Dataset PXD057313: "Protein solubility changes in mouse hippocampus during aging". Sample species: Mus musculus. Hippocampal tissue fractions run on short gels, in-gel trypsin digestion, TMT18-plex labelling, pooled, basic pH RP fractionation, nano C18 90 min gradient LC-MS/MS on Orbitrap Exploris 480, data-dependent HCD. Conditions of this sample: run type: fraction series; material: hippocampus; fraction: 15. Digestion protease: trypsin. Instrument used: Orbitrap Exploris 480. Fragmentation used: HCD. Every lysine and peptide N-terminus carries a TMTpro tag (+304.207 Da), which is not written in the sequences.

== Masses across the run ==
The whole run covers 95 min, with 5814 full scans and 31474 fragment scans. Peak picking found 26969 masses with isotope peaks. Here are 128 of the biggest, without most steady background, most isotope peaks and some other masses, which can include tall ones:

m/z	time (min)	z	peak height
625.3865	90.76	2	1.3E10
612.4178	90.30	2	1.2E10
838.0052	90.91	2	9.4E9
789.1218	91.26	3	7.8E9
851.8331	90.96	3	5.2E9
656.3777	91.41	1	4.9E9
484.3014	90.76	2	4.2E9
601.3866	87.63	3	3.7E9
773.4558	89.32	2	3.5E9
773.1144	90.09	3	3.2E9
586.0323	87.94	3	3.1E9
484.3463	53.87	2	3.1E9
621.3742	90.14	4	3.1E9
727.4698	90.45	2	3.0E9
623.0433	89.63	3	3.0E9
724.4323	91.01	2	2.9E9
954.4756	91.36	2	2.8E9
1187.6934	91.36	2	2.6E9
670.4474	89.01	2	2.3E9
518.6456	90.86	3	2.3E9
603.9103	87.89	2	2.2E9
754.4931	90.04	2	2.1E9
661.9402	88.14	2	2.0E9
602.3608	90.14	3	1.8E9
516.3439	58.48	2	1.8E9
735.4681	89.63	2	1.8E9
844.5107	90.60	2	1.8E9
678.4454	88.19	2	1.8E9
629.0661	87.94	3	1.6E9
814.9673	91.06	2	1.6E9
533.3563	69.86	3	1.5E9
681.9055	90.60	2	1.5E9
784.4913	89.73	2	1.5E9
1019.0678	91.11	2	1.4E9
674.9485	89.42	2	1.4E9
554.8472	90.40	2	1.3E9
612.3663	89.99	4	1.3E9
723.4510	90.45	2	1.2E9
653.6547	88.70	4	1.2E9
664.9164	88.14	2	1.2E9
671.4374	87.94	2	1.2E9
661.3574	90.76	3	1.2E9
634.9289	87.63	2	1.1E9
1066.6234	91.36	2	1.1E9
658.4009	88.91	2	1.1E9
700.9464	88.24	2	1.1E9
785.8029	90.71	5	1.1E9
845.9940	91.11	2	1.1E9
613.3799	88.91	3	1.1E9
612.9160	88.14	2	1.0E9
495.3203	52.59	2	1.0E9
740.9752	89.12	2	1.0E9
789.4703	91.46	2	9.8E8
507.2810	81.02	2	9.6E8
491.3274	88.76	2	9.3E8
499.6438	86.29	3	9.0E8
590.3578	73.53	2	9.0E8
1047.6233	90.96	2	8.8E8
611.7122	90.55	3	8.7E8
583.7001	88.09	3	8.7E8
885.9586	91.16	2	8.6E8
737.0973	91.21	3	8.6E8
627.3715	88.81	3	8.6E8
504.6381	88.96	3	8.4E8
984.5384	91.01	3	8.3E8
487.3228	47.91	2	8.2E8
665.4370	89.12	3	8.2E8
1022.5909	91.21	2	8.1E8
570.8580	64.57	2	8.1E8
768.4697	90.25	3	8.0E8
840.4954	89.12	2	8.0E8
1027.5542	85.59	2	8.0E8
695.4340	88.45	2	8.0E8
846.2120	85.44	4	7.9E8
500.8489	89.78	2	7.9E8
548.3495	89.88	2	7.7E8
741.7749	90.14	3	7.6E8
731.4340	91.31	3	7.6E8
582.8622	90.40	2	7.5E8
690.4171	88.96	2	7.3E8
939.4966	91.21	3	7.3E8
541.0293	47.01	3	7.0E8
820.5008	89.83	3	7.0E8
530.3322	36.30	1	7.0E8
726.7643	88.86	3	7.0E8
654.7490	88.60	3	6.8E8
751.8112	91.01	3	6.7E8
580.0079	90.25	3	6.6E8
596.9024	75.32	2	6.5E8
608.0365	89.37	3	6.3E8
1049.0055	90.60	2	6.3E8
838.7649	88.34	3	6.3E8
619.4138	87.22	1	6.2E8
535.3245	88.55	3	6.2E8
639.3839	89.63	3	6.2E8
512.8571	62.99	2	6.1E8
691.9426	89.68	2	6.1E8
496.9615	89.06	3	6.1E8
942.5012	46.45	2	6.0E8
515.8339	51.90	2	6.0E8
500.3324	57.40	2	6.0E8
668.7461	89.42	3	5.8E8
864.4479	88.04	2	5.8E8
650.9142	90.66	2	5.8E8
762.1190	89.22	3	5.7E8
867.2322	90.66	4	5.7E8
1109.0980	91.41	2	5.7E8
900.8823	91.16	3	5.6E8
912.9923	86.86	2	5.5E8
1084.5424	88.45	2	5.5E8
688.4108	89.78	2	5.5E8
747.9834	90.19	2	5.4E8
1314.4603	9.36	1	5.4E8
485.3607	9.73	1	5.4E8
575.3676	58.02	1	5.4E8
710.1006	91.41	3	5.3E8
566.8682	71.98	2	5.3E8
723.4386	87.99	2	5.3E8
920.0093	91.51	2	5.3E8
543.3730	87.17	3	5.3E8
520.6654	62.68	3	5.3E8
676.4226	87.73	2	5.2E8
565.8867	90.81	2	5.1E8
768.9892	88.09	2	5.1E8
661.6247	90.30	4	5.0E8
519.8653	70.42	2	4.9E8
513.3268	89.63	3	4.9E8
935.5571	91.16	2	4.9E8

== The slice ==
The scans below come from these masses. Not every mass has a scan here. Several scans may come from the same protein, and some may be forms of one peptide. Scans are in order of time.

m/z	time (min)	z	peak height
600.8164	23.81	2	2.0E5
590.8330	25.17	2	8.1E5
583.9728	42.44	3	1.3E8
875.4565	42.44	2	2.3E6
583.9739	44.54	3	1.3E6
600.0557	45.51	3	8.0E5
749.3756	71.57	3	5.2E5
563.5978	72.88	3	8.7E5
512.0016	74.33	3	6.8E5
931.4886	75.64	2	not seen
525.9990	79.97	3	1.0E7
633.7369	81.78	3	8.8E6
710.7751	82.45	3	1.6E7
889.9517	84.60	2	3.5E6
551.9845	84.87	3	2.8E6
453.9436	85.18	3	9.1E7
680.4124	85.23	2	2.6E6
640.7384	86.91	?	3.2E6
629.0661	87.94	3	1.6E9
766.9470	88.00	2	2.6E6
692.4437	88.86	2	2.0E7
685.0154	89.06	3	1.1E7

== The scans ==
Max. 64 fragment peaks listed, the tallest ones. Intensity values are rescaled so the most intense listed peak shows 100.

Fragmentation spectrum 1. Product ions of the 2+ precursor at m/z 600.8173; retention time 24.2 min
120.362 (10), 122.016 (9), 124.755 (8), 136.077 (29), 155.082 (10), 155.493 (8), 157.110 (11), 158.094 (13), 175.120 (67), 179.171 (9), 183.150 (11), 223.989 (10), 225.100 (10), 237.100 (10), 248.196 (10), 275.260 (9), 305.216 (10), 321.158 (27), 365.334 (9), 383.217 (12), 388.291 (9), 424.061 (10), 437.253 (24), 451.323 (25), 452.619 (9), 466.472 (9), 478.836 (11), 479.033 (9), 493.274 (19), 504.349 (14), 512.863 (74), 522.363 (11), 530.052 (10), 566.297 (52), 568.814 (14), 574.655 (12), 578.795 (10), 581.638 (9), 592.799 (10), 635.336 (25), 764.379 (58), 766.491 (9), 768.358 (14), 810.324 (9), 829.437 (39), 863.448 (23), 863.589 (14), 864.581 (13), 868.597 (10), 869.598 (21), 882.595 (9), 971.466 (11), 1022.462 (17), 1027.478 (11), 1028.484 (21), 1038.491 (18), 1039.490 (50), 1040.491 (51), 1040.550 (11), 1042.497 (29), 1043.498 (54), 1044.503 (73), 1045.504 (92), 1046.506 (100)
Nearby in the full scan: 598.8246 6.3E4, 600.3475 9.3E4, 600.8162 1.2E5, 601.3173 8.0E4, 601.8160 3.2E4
Suggested sequence: QSDEVYR, probability 95%
Source protein: Pre-mRNA-processing factor 39 (Prpf39, Q8K2Z2)
Explained peaks: immonium Y = 136.077, y1-H2O+ = 157.110, y1-NH3+ = 158.094, y1+ = 175.120, whole tag = 305.216, y2-NH3+ = 321.158, y3+ = 437.253, y4+ = 566.297, b3+ = 635.336, b4+ = 764.379, y6+ = 768.358, b5+ = 863.448

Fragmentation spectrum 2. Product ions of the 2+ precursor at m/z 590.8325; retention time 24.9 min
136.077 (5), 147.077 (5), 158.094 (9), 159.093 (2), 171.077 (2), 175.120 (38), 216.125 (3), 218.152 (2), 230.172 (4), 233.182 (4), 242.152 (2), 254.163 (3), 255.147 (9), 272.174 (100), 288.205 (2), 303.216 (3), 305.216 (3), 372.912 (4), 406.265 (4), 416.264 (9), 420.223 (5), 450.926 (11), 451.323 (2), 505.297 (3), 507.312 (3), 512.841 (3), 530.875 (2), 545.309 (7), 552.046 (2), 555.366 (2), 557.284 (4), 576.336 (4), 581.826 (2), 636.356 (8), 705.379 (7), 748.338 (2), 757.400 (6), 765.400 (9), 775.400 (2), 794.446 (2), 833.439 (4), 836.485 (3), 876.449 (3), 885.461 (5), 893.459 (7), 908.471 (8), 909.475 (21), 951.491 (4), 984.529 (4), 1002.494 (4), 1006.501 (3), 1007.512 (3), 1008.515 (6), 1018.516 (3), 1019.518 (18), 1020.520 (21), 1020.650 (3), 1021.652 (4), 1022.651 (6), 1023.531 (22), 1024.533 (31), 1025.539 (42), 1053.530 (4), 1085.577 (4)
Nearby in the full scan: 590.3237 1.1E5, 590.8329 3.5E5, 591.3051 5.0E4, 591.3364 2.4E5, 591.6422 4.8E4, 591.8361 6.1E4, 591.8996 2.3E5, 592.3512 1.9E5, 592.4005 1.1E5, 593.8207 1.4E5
Suggested sequence: TTEEQLR, probability 99%
Source protein: Nucleoprotein TPR (Tpr, F6ZDS4)
Explained peaks: y1-NH3+ = 158.094, y1+ = 175.120, y2+ = 288.205, whole tag = 305.216, b1+ = 406.265, y3+ = 416.264, b2+ = 507.312, y4+ = 545.309, precursor-H2O++ = 581.826, b3+ = 636.356, b4+ = 765.400, y6+ = 775.400, b5+ = 893.459

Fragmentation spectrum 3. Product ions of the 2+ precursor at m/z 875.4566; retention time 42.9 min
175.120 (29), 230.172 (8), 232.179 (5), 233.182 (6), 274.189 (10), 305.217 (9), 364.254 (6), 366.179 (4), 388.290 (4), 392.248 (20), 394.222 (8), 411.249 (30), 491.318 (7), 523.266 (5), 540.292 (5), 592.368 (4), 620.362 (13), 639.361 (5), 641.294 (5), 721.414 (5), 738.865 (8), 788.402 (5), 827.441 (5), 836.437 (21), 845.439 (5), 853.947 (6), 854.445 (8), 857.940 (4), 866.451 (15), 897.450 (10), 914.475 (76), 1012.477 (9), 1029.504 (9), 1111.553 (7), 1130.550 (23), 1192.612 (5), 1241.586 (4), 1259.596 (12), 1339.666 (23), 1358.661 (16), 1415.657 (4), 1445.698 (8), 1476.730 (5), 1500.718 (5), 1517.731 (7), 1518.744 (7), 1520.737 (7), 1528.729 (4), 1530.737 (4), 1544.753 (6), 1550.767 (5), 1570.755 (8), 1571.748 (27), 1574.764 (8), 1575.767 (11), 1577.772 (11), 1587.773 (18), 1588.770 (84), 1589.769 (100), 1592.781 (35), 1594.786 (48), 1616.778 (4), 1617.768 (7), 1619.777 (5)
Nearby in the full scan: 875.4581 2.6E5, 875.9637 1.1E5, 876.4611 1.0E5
Suggested sequence: SVETDSSTVEHVR, probability 99%
Source protein: Cytoplasmic FMR1-interacting protein 2 (Cyfip2, Q5SQX6)
Explained peaks: y1+ = 175.120, y2+ = 274.189, whole tag = 305.217, a1+ = 364.254, internal-VEH = 366.179, b1+ = 392.248, y3-NH3+ = 394.222, y3+ = 411.249, b2+ = 491.318, y4-NH3+ = 523.266, y4+ = 540.292, a3+ = 592.368, b3+ = 620.362, y5+ = 639.361, b4+ = 721.414, b11++ = 738.865, b12++ = 788.402, y7+ = 827.441, b5+ = 836.437, precursor-H2O++ = 866.451, y8-NH3+ = 897.450, y8+ = 914.475, y9-NH3+ = 1012.477, y9+ = 1029.504, b8+ = 1111.553, y10+ = 1130.550, b9-H2O+ = 1192.612, y11-H2O+ = 1241.586, y11+ = 1259.596, b10+ = 1339.666, y12+ = 1358.661, b11+ = 1476.730

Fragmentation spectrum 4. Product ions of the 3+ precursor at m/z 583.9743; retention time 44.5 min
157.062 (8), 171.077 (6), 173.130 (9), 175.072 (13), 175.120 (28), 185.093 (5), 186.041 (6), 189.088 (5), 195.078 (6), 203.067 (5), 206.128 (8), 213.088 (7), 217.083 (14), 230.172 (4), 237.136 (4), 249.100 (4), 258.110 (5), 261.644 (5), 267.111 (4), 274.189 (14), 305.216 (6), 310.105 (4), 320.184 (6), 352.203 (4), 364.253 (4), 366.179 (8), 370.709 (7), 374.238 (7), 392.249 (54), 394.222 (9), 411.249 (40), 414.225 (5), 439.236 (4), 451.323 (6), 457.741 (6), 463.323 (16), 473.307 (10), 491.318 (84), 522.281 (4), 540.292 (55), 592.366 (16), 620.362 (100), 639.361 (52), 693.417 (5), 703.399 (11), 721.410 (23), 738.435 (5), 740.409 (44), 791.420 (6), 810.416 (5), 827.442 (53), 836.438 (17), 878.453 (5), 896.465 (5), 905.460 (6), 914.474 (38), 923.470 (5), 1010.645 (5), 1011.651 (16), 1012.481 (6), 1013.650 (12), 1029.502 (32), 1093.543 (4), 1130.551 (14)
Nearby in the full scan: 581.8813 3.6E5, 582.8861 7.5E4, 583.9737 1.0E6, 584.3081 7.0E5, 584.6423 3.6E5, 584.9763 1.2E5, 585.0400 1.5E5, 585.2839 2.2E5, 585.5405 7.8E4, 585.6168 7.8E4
The same neutral mass as scan 3, in a different charge state, but 2 min later. Recurring here: scan 3's y2+, y3+, y4+, y5+, y7+, y8+, y9+ and y10+.
Suggested sequence: SVETDSSTVEHVR, probability 99%
Source protein: Cytoplasmic FMR1-interacting protein 2 (Cyfip2, Q5SQX6)
Explained peaks: internal-SS-H2O = 157.062, internal-ST-H2O = 171.077, internal-SS = 175.072, y1+ = 175.120, internal-ST = 189.088, internal-DS = 203.067, y3++ = 206.128, internal-TD = 217.083, internal-HV = 237.136, internal-EH-H2O = 249.100, y4-H2O++ = 261.644, internal-EH = 267.111, y2+ = 274.189, whole tag = 305.216, y5++ = 320.184, a1+ = 364.253, internal-VEH = 366.179, y6++ = 370.709, b1+ = 392.249, y3-NH3+ = 394.222, y3+ = 411.249, y7++ = 414.225, y8++ = 457.741, a2+ = 463.323, b2-H2O+ = 473.307, b2+ = 491.318, y4-H2O+ = 522.281, y4+ = 540.292, a3+ = 592.366, b3+ = 620.362, y5+ = 639.361, a4+ = 693.417, b4-H2O+ = 703.399, b4+ = 721.410, y6+ = 740.409, y7-NH3+ = 810.416, y7+ = 827.442, b5+ = 836.438, y8-H2O+ = 896.465, b6-H2O+ = 905.460, y8+ = 914.474, b6+ = 923.470, y9-NH3+ = 1012.481, y9+ = 1029.502, b8-H2O+ = 1093.543, y10+ = 1130.551

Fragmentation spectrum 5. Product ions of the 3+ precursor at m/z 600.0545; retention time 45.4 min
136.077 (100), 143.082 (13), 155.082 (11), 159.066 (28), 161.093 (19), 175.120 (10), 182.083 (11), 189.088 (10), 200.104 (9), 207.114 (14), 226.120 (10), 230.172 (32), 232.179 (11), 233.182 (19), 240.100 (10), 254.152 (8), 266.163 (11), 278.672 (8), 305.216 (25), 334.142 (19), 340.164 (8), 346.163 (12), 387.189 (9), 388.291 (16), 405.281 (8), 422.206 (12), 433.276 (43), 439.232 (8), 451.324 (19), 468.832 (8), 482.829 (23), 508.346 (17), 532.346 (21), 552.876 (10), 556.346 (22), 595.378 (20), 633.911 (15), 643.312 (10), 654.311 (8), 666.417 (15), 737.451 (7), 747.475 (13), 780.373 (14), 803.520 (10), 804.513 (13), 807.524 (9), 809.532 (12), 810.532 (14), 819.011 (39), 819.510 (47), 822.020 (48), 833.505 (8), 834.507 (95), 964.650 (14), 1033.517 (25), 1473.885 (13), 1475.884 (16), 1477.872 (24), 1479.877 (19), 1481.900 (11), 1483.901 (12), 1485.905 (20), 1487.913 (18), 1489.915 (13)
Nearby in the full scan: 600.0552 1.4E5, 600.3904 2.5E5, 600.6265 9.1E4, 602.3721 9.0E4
Suggested sequence: QVKPAASGK, probability 99%
Source protein: RNA polymerase II-associated protein 1 (Rpap1, Q80TE0)
Explained peaks: whole tag = 305.216, a1+ = 405.281, b1+ = 433.276, y1+ = 451.324, b3++ = 482.829, y2+ = 508.346, b2+ = 532.346, y3+ = 595.378, y7++ = 633.911, y4+ = 666.417, y5+ = 737.451, y6+ = 834.507, b3+ = 964.650

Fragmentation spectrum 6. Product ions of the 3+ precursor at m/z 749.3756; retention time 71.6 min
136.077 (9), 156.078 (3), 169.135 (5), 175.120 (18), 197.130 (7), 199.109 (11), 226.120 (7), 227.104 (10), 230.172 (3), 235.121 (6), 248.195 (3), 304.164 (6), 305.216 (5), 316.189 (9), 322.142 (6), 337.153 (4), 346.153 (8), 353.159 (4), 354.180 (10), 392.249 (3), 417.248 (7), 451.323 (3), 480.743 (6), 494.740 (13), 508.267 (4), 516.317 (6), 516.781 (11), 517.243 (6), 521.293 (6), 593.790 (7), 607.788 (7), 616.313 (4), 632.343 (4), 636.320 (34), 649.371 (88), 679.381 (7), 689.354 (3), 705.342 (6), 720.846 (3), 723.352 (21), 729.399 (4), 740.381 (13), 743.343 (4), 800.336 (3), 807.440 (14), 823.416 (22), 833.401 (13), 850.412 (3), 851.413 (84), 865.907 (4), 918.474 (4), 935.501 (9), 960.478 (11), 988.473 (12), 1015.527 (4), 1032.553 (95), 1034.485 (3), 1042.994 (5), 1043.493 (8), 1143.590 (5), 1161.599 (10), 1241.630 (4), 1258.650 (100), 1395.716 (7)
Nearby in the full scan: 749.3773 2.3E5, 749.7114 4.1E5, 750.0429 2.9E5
Suggested sequence: SEDSQHPEPQQYVLER, probability 99%
Source protein: Zinc finger CCCH domain-containing protein 3 (Zc3h3, Q8CHP0)
Explained peaks: immonium Y = 136.077, y1+ = 175.120, internal-PE-CO = 199.109, internal-PQ = 226.120, internal-PE = 227.104, internal-HP = 235.121, y2+ = 304.164, whole tag = 305.216, internal-SQH = 353.159, internal-PQQ = 354.180, b1+ = 392.249, y3+ = 417.248, b6++ = 494.740, y8-NH3++ = 508.267, y4+ = 516.317, y8++ = 516.781, internal-PQQY = 517.243, b2+ = 521.293, b8++ = 607.788, internal-PQQYV = 616.313, b3+ = 636.320, y5+ = 679.381, y11-H2O++ = 689.354, b4-H2O+ = 705.342, b4+ = 723.352, internal-PQQYVL = 729.399, internal-PEPQQY = 743.343, y6+ = 807.440, a5+ = 823.416, b5-H2O+ = 833.401, b5+ = 851.413, b12++ = 865.907, y7-NH3+ = 918.474, y7+ = 935.501, a6+ = 960.478, b6+ = 988.473, y8-NH3+ = 1015.527, y8+ = 1032.553, y9-H2O+ = 1143.590, y9+ = 1161.599, y10-NH3+ = 1241.630, y10+ = 1258.650, y11+ = 1395.716

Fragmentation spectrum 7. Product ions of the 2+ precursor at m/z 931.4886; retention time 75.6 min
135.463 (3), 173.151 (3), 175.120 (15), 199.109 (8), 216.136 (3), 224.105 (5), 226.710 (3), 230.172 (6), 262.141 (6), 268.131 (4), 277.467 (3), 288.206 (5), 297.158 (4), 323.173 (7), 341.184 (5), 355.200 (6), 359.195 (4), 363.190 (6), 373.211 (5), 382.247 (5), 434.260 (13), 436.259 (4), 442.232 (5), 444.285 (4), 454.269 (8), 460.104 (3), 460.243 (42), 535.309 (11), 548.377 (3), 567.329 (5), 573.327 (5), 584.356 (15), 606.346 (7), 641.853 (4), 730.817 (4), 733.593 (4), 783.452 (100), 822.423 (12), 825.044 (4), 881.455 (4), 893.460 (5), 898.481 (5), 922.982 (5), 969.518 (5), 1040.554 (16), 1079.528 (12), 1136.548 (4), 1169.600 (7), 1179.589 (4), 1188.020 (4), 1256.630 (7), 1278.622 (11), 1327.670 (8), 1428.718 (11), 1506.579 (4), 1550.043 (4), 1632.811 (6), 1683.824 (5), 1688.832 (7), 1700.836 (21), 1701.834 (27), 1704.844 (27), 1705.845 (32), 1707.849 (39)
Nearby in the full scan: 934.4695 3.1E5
Suggested sequence: ETASEAADGAAPAAGLR, probability 99%
Source protein: Nucleoprotein TPR (Tpr, F6ZDS4)
Explained peaks: y1+ = 175.120, y2+ = 288.206, internal-GAAP = 297.158, b1+ = 434.260, b2+ = 535.309, y6-NH3+ = 567.329, y6+ = 584.356, b3+ = 606.346, y9+ = 783.452, b5+ = 822.423, y10-NH3+ = 881.455, b6+ = 893.460, y10+ = 898.481, precursor-NH3++ = 922.982, y11+ = 969.518, y12+ = 1040.554, b8+ = 1079.528, b9+ = 1136.548, y13+ = 1169.600, y14+ = 1256.630, b11+ = 1278.622, y15+ = 1327.670, y16+ = 1428.718

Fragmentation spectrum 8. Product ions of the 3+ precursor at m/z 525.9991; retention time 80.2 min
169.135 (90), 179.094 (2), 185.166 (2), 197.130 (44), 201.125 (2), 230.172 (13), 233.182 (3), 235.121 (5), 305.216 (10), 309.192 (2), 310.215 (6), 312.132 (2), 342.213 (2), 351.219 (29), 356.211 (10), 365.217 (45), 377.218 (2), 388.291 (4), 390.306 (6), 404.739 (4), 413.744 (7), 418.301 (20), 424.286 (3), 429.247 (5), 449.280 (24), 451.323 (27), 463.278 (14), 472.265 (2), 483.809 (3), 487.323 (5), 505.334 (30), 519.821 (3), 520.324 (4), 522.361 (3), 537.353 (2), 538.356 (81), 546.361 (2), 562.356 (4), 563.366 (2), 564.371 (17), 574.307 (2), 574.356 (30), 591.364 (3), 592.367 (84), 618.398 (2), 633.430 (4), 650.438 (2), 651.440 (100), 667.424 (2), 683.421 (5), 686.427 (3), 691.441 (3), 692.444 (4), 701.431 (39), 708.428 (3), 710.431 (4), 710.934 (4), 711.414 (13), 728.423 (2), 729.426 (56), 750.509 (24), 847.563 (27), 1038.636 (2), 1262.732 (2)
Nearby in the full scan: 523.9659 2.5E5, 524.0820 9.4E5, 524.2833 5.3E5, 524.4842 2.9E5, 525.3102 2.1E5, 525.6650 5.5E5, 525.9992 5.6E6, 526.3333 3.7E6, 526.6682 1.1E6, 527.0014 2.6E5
Suggested sequence: LSSHPVLSK, probability 99%
Source protein: Sorting nexin-5 (Snx5, Q9D8U8)
Explained peaks: internal-PV-CO = 169.135, internal-PV = 197.130, internal-LS = 201.125, internal-HP = 235.121, whole tag = 305.216, internal-PVL = 310.215, internal-SSH = 312.132, b4-H2O++ = 356.211, b4++ = 365.217, a1+ = 390.306, b5-H2O++ = 404.739, b5++ = 413.744, b1+ = 418.301, y5++ = 424.286, y1+ = 451.323, b6++ = 463.278, y6-H2O++ = 483.809, b2-H2O+ = 487.323, b2+ = 505.334, b7++ = 519.821, precursor-NH3+++ = 520.324, y2+ = 538.356, a3+ = 564.371, b3-H2O+ = 574.356, b3+ = 592.367, y3-H2O+ = 633.430, y3+ = 651.440, a4+ = 701.431, b4-H2O+ = 711.414, b4+ = 729.426, y4+ = 750.509, y5+ = 847.563, b7+ = 1038.636

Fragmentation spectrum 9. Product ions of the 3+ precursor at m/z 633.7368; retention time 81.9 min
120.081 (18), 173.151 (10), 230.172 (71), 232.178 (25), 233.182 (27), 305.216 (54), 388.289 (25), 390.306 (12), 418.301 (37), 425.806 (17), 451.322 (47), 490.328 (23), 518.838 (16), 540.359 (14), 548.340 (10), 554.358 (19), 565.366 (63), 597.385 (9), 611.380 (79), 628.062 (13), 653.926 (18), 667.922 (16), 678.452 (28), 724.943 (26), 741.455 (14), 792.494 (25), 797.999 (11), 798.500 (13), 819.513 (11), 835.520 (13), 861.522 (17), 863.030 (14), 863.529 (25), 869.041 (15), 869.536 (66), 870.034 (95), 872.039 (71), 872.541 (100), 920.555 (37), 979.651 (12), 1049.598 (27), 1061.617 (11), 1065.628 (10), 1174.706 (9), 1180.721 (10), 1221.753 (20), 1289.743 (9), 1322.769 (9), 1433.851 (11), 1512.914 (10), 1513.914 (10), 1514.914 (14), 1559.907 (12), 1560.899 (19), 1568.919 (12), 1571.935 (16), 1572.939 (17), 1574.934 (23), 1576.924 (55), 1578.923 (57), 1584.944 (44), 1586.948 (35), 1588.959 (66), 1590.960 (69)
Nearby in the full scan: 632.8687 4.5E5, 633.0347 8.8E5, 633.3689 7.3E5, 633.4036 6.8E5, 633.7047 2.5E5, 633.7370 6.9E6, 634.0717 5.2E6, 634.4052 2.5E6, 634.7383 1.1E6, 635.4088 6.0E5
Suggested sequence: LKEGANINK, probability 99%
Source protein: Kinesin-like protein KIF1C (Kif1c, O35071) (or a close relative)
Explained peaks: whole tag = 305.216, a1+ = 390.306, b1+ = 418.301, b2++ = 425.806, y1+ = 451.322, b3++ = 490.328, b4++ = 518.838, y2-NH3+ = 548.340, b5++ = 554.358, y2+ = 565.366, b6++ = 611.380, precursor-NH3+++ = 628.062, b7++ = 667.922, y3+ = 678.452, b8++ = 724.943, y8++ = 741.455, y4+ = 792.494, y5+ = 863.529, y6+ = 920.555, b3+ = 979.651, y7+ = 1049.598, b6+ = 1221.753

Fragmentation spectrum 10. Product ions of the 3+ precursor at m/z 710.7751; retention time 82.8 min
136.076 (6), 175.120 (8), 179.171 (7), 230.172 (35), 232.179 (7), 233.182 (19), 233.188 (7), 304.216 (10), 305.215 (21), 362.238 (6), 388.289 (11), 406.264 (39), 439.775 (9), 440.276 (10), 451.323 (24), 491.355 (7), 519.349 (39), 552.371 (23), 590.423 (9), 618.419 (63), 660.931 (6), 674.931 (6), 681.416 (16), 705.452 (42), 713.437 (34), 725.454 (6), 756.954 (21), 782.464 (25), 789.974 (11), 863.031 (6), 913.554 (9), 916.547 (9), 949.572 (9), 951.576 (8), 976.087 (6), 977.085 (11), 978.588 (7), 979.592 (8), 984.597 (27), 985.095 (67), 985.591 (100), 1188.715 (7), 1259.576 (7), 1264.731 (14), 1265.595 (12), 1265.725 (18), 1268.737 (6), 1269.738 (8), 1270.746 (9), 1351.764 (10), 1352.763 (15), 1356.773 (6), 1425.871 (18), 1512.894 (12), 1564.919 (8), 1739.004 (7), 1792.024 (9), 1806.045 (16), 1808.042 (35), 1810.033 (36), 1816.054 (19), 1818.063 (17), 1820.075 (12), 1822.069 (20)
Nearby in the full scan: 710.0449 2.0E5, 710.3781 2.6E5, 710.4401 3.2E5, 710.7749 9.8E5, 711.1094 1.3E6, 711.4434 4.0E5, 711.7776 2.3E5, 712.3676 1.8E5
Suggested sequence: TLVSPNKTETK, probability 99%
Source protein: Breast carcinoma-amplified sequence 1 homolog (Bcas1, Q80YN3)
Explained peaks: whole tag = 305.215, b1+ = 406.264, y1+ = 451.323, a2+ = 491.355, b2+ = 519.349, y2+ = 552.371, a3+ = 590.423, b3+ = 618.419, b7++ = 674.931, y3+ = 681.416, b4+ = 705.452, y7++ = 713.437, b8++ = 725.454, y8++ = 756.954, y4+ = 782.464, b9++ = 789.974, y10++ = 863.031, b6+ = 916.547, y7+ = 1425.871, y8+ = 1512.894

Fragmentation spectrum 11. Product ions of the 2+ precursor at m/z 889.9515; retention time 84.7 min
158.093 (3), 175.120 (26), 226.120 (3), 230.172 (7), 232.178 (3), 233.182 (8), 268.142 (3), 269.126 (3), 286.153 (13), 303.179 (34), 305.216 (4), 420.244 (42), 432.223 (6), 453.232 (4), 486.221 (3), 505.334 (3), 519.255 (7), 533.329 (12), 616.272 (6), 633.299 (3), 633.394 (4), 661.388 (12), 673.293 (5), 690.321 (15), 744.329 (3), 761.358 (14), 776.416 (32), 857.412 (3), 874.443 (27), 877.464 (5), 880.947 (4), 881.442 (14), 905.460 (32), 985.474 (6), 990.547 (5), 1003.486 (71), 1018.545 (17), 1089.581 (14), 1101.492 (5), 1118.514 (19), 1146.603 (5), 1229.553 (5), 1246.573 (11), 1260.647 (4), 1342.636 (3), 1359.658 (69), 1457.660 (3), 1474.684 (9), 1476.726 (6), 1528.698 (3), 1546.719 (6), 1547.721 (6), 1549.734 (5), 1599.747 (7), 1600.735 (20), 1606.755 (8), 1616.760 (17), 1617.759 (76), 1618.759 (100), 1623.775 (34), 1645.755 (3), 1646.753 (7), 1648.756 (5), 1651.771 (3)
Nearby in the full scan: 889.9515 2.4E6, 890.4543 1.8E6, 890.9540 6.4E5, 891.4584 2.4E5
Suggested sequence: DLQDELAGNSEQR, probability 99%
Source protein: Structural maintenance of chromosomes protein 3 (Smc3, Q9CW03)
Explained peaks: y1-NH3+ = 158.093, y1+ = 175.120, y2-NH3+ = 286.153, y2+ = 303.179, whole tag = 305.216, b1+ = 420.244, y3+ = 432.223, internal-LQDE = 486.221, a2+ = 505.334, y4+ = 519.255, b2+ = 533.329, y5-NH3+ = 616.272, y5+ = 633.299, a3+ = 633.394, b3+ = 661.388, y6-NH3+ = 673.293, y6+ = 690.321, y7-NH3+ = 744.329, y7+ = 761.358, b4+ = 776.416, y8-NH3+ = 857.412, y8+ = 874.443, a5+ = 877.464, precursor-H2O++ = 880.947, precursor-NH3++ = 881.442, b5+ = 905.460, y9-H2O+ = 985.474, a6+ = 990.547, y9+ = 1003.486, b6+ = 1018.545, b7+ = 1089.581, y10-NH3+ = 1101.492, y10+ = 1118.514, b8+ = 1146.603, y11-NH3+ = 1229.553, y11+ = 1246.573, b9+ = 1260.647, y12-NH3+ = 1342.636, y12+ = 1359.658, b11+ = 1476.726

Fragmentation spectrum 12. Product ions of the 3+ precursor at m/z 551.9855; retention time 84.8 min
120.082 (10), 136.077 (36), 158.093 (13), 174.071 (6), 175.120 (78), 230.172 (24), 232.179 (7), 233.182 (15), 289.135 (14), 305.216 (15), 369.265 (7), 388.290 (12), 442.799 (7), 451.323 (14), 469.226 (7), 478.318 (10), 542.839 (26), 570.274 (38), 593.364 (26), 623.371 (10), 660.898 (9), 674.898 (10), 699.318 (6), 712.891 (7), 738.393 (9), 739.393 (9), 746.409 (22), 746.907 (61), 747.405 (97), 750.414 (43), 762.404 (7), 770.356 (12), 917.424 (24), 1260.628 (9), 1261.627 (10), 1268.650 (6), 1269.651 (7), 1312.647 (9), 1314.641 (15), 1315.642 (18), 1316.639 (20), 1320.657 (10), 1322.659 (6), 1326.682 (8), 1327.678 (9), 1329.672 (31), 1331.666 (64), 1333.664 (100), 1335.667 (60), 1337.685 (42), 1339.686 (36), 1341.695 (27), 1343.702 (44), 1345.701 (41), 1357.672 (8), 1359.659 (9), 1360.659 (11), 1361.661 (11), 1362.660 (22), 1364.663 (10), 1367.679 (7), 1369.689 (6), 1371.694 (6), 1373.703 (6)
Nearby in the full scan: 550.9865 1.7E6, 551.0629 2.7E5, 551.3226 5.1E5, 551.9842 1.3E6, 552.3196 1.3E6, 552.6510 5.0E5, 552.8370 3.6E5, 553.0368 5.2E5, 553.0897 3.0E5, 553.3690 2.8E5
Suggested sequence: KFAETYMR, probability 99%
Source protein: SLIT and NTRK-like protein 5 (Slitrk5, Q810B7)
Explained peaks: immonium F = 120.082, immonium Y = 136.077, y1-NH3+ = 158.093, y1+ = 175.120, y2-NH3+ = 289.135, whole tag = 305.216, b1++ = 369.265, b2++ = 442.799, y3+ = 469.226, b3++ = 478.318, b4++ = 542.839, y4+ = 570.274, b5++ = 593.364, b6++ = 674.898, y5+ = 699.318, y6+ = 770.356, y7+ = 917.424

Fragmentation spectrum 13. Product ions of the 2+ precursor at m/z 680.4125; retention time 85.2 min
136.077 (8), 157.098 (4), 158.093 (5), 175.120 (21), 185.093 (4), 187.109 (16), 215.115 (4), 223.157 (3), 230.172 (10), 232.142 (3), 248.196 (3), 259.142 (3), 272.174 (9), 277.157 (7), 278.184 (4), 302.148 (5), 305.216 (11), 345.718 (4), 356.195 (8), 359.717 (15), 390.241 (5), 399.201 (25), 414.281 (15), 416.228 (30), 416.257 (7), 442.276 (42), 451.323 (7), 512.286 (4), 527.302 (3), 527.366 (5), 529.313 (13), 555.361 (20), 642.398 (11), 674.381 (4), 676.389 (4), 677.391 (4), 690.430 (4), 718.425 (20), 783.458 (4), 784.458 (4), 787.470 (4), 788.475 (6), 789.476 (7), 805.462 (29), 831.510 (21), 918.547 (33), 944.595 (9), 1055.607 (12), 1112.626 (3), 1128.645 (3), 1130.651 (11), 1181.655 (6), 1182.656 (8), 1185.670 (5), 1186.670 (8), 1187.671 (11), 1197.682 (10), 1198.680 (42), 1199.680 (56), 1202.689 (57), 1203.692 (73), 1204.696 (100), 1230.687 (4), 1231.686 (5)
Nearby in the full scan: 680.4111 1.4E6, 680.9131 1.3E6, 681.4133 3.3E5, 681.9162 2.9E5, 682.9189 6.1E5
Suggested sequence: HIYLLPSGR, probability 99%
Source protein: Aspartate aminotransferase, cytoplasmic (Got1, P05201)
Explained peaks: immonium Y = 136.077, y1-NH3+ = 158.093, y1+ = 175.120, y2-NH3+ = 215.115, y2+ = 232.142, y3-NH3+ = 302.148, whole tag = 305.216, internal-IYL = 390.241, y4-NH3+ = 399.201, a1+ = 414.281, y4+ = 416.228, b4++ = 416.257, b1+ = 442.276, y5-NH3+ = 512.286, a2+ = 527.366, y5+ = 529.313, b2+ = 555.361, y6+ = 642.398, a3+ = 690.430, b3+ = 718.425, y7+ = 805.462, b4+ = 831.510, y8+ = 918.547, b5+ = 944.595

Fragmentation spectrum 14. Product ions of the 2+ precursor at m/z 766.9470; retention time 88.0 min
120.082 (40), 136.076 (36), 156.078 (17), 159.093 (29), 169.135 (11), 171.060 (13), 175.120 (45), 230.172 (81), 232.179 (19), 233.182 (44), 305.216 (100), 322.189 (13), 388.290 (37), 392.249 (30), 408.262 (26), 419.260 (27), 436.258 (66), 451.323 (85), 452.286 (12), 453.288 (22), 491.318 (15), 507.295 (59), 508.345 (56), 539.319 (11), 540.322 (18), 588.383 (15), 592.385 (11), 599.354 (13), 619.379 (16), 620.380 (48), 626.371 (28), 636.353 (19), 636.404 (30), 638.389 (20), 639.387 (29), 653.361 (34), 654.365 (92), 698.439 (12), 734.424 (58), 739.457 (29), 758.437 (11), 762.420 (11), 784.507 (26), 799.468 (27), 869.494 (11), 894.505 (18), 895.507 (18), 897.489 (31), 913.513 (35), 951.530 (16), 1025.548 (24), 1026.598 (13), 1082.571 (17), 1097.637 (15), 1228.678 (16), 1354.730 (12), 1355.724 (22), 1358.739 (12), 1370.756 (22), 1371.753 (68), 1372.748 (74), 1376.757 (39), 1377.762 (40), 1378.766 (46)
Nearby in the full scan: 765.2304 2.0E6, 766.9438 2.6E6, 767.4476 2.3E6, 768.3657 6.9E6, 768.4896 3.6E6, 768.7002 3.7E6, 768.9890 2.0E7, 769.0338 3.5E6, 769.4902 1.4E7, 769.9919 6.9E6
Suggested sequence: MALNYQGK, probability 99%
Source protein: Phospholipid-transporting ATPase 11C (Atp11c, Q9QZW0)
Explained peaks: immonium Y = 136.076, whole tag = 305.216, a1+ = 408.262, b1+ = 436.258, y1+ = 451.323, y2-NH3+ = 491.318, b2+ = 507.295, y2+ = 508.345, a3+ = 592.385, y3-NH3+ = 619.379, b3+ = 620.380, y3+ = 636.404, b4+ = 734.424, precursor-NH3++ = 758.437, y4+ = 799.468, a5+ = 869.494, b5+ = 897.489, y5+ = 913.513, b6+ = 1025.548, y6+ = 1026.598, b7+ = 1082.571, y7+ = 1097.637

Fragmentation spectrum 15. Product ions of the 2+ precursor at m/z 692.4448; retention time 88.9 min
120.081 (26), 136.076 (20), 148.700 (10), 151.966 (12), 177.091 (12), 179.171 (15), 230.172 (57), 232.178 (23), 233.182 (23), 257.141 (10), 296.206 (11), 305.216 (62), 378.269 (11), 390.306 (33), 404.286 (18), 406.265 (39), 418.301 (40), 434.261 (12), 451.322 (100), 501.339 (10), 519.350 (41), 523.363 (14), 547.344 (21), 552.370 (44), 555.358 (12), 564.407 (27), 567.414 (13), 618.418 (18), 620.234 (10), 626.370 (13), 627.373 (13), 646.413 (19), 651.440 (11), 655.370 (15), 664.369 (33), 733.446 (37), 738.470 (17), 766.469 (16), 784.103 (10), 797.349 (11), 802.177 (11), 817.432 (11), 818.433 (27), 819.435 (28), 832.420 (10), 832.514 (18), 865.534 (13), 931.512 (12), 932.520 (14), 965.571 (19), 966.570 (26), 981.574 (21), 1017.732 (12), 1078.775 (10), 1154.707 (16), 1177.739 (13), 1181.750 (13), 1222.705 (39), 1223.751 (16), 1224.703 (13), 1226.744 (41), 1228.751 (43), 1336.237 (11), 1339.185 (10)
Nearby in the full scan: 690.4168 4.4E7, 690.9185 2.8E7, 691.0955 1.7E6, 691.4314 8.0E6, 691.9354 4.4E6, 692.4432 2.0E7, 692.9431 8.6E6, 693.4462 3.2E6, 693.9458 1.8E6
Suggested sequence: LIDSVTK, probability 75%
Source protein: Transcription factor COE2 (Ebf2, O08792), if the peptide is right
Explained peaks: whole tag = 305.216, a1+ = 390.306, b1+ = 418.301, y1+ = 451.322, y2+ = 552.370, a3+ = 618.418, b3+ = 646.413, y3+ = 651.440, b4+ = 733.446, y4+ = 738.470, b5+ = 832.514

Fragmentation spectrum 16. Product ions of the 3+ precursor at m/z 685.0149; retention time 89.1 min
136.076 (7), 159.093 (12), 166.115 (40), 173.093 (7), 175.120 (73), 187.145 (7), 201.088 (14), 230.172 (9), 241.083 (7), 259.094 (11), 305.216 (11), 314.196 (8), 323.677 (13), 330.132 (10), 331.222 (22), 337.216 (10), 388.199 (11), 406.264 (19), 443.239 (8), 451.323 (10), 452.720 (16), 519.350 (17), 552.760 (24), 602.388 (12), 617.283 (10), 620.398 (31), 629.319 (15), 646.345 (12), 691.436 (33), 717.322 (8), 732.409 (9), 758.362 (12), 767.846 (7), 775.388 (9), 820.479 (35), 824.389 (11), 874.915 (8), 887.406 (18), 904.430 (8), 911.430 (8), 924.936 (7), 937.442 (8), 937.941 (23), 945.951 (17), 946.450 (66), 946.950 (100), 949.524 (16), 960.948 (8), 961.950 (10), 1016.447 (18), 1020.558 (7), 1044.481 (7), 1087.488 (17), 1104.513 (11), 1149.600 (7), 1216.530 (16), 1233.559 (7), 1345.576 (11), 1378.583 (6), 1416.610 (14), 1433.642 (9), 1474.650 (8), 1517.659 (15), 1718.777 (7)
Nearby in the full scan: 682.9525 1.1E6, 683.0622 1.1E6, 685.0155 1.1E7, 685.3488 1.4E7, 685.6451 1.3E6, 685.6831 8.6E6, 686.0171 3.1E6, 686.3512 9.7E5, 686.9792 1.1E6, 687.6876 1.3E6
Suggested sequence: TLTAEEAEEEWERR, probability 99%
Source protein: General transcription factor IIF subunit 1 (Gtf2f1, Q3THK3)
Explained peaks: immonium W = 159.093, y2++ = 166.115, internal-TA = 173.093, y1+ = 175.120, internal-AE = 201.088, internal-EE-H2O = 241.083, internal-EE = 259.094, whole tag = 305.216, y2-NH3+ = 314.196, y4++ = 323.677, internal-AEE = 330.132, y2+ = 331.222, y5++ = 388.199, b1+ = 406.264, y3-NH3+ = 443.239, y6++ = 452.720, b2+ = 519.350, y8++ = 552.760, b3-H2O+ = 602.388, y9++ = 617.283, b3+ = 620.398, y4-NH3+ = 629.319, y4+ = 646.345, b4+ = 691.436, y11++ = 717.322, y5-NH3+ = 758.362, y12++ = 767.846, y5+ = 775.388, b5+ = 820.479, y13++ = 824.389, y6-NH3+ = 887.406, y6+ = 904.430, b6+ = 949.524, y7-NH3+ = 1016.447, b7+ = 1020.558, y8-NH3+ = 1087.488, y8+ = 1104.513, b8+ = 1149.600, y9-NH3+ = 1216.530, y9+ = 1233.559, y10-NH3+ = 1345.576, y11-NH3+ = 1416.610, y11+ = 1433.642, y12-NH3+ = 1517.659

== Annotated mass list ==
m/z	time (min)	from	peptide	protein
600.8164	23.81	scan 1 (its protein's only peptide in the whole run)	QSDEVYR	Prpf39 (rests on one peptide)
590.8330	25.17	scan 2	TTEEQLR	Tpr
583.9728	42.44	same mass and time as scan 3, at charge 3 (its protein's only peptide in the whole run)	SVETDSSTVEHVR	Cyfip2 (rests on one peptide)
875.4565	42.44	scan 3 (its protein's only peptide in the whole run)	SVETDSSTVEHVR	Cyfip2 (rests on one peptide)
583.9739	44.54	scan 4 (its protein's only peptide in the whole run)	SVETDSSTVEHVR	Cyfip2 (rests on one peptide)
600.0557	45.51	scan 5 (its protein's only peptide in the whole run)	QVKPAASGK	Rpap1 (rests on one peptide)
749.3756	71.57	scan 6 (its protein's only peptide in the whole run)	SEDSQHPEPQQYVLER	Zc3h3 (rests on one peptide)
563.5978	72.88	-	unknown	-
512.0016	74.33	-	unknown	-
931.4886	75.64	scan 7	ETASEAADGAAPAAGLR	Tpr
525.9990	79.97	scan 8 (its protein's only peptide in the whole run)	LSSHPVLSK	Snx5 (rests on one peptide)
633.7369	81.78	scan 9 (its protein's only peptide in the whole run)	LKEGANINK	Kif1c (or a close relative) (rests on one peptide)
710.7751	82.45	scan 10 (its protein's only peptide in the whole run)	TLVSPNKTETK	Bcas1 (rests on one peptide)
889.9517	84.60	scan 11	DLQDELAGNSEQR	Smc3
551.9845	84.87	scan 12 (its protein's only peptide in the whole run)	KFAETYMR	Slitrk5 (rests on one peptide)
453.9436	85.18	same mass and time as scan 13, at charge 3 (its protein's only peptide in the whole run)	HIYLLPSGR	Got1 (rests on one peptide)
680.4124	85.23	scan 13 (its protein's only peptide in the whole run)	HIYLLPSGR	Got1 (rests on one peptide)
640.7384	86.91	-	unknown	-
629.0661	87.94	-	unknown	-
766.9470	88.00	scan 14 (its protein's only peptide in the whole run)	MALNYQGK	Atp11c (rests on one peptide)
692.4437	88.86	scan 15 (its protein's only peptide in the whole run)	LIDSVTK (uncertain)	Ebf2, if the peptide is right (rests on one peptide)
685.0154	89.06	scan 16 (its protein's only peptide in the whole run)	TLTAEEAEEEWERR	Gtf2f1 (rests on one peptide)

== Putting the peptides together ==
- Scans 2 and 7: 2 peptides of Nucleoprotein TPR (Tpr, F6ZDS4). These scans cover residues 37-53 and 1610-1616 of its 2431 residues.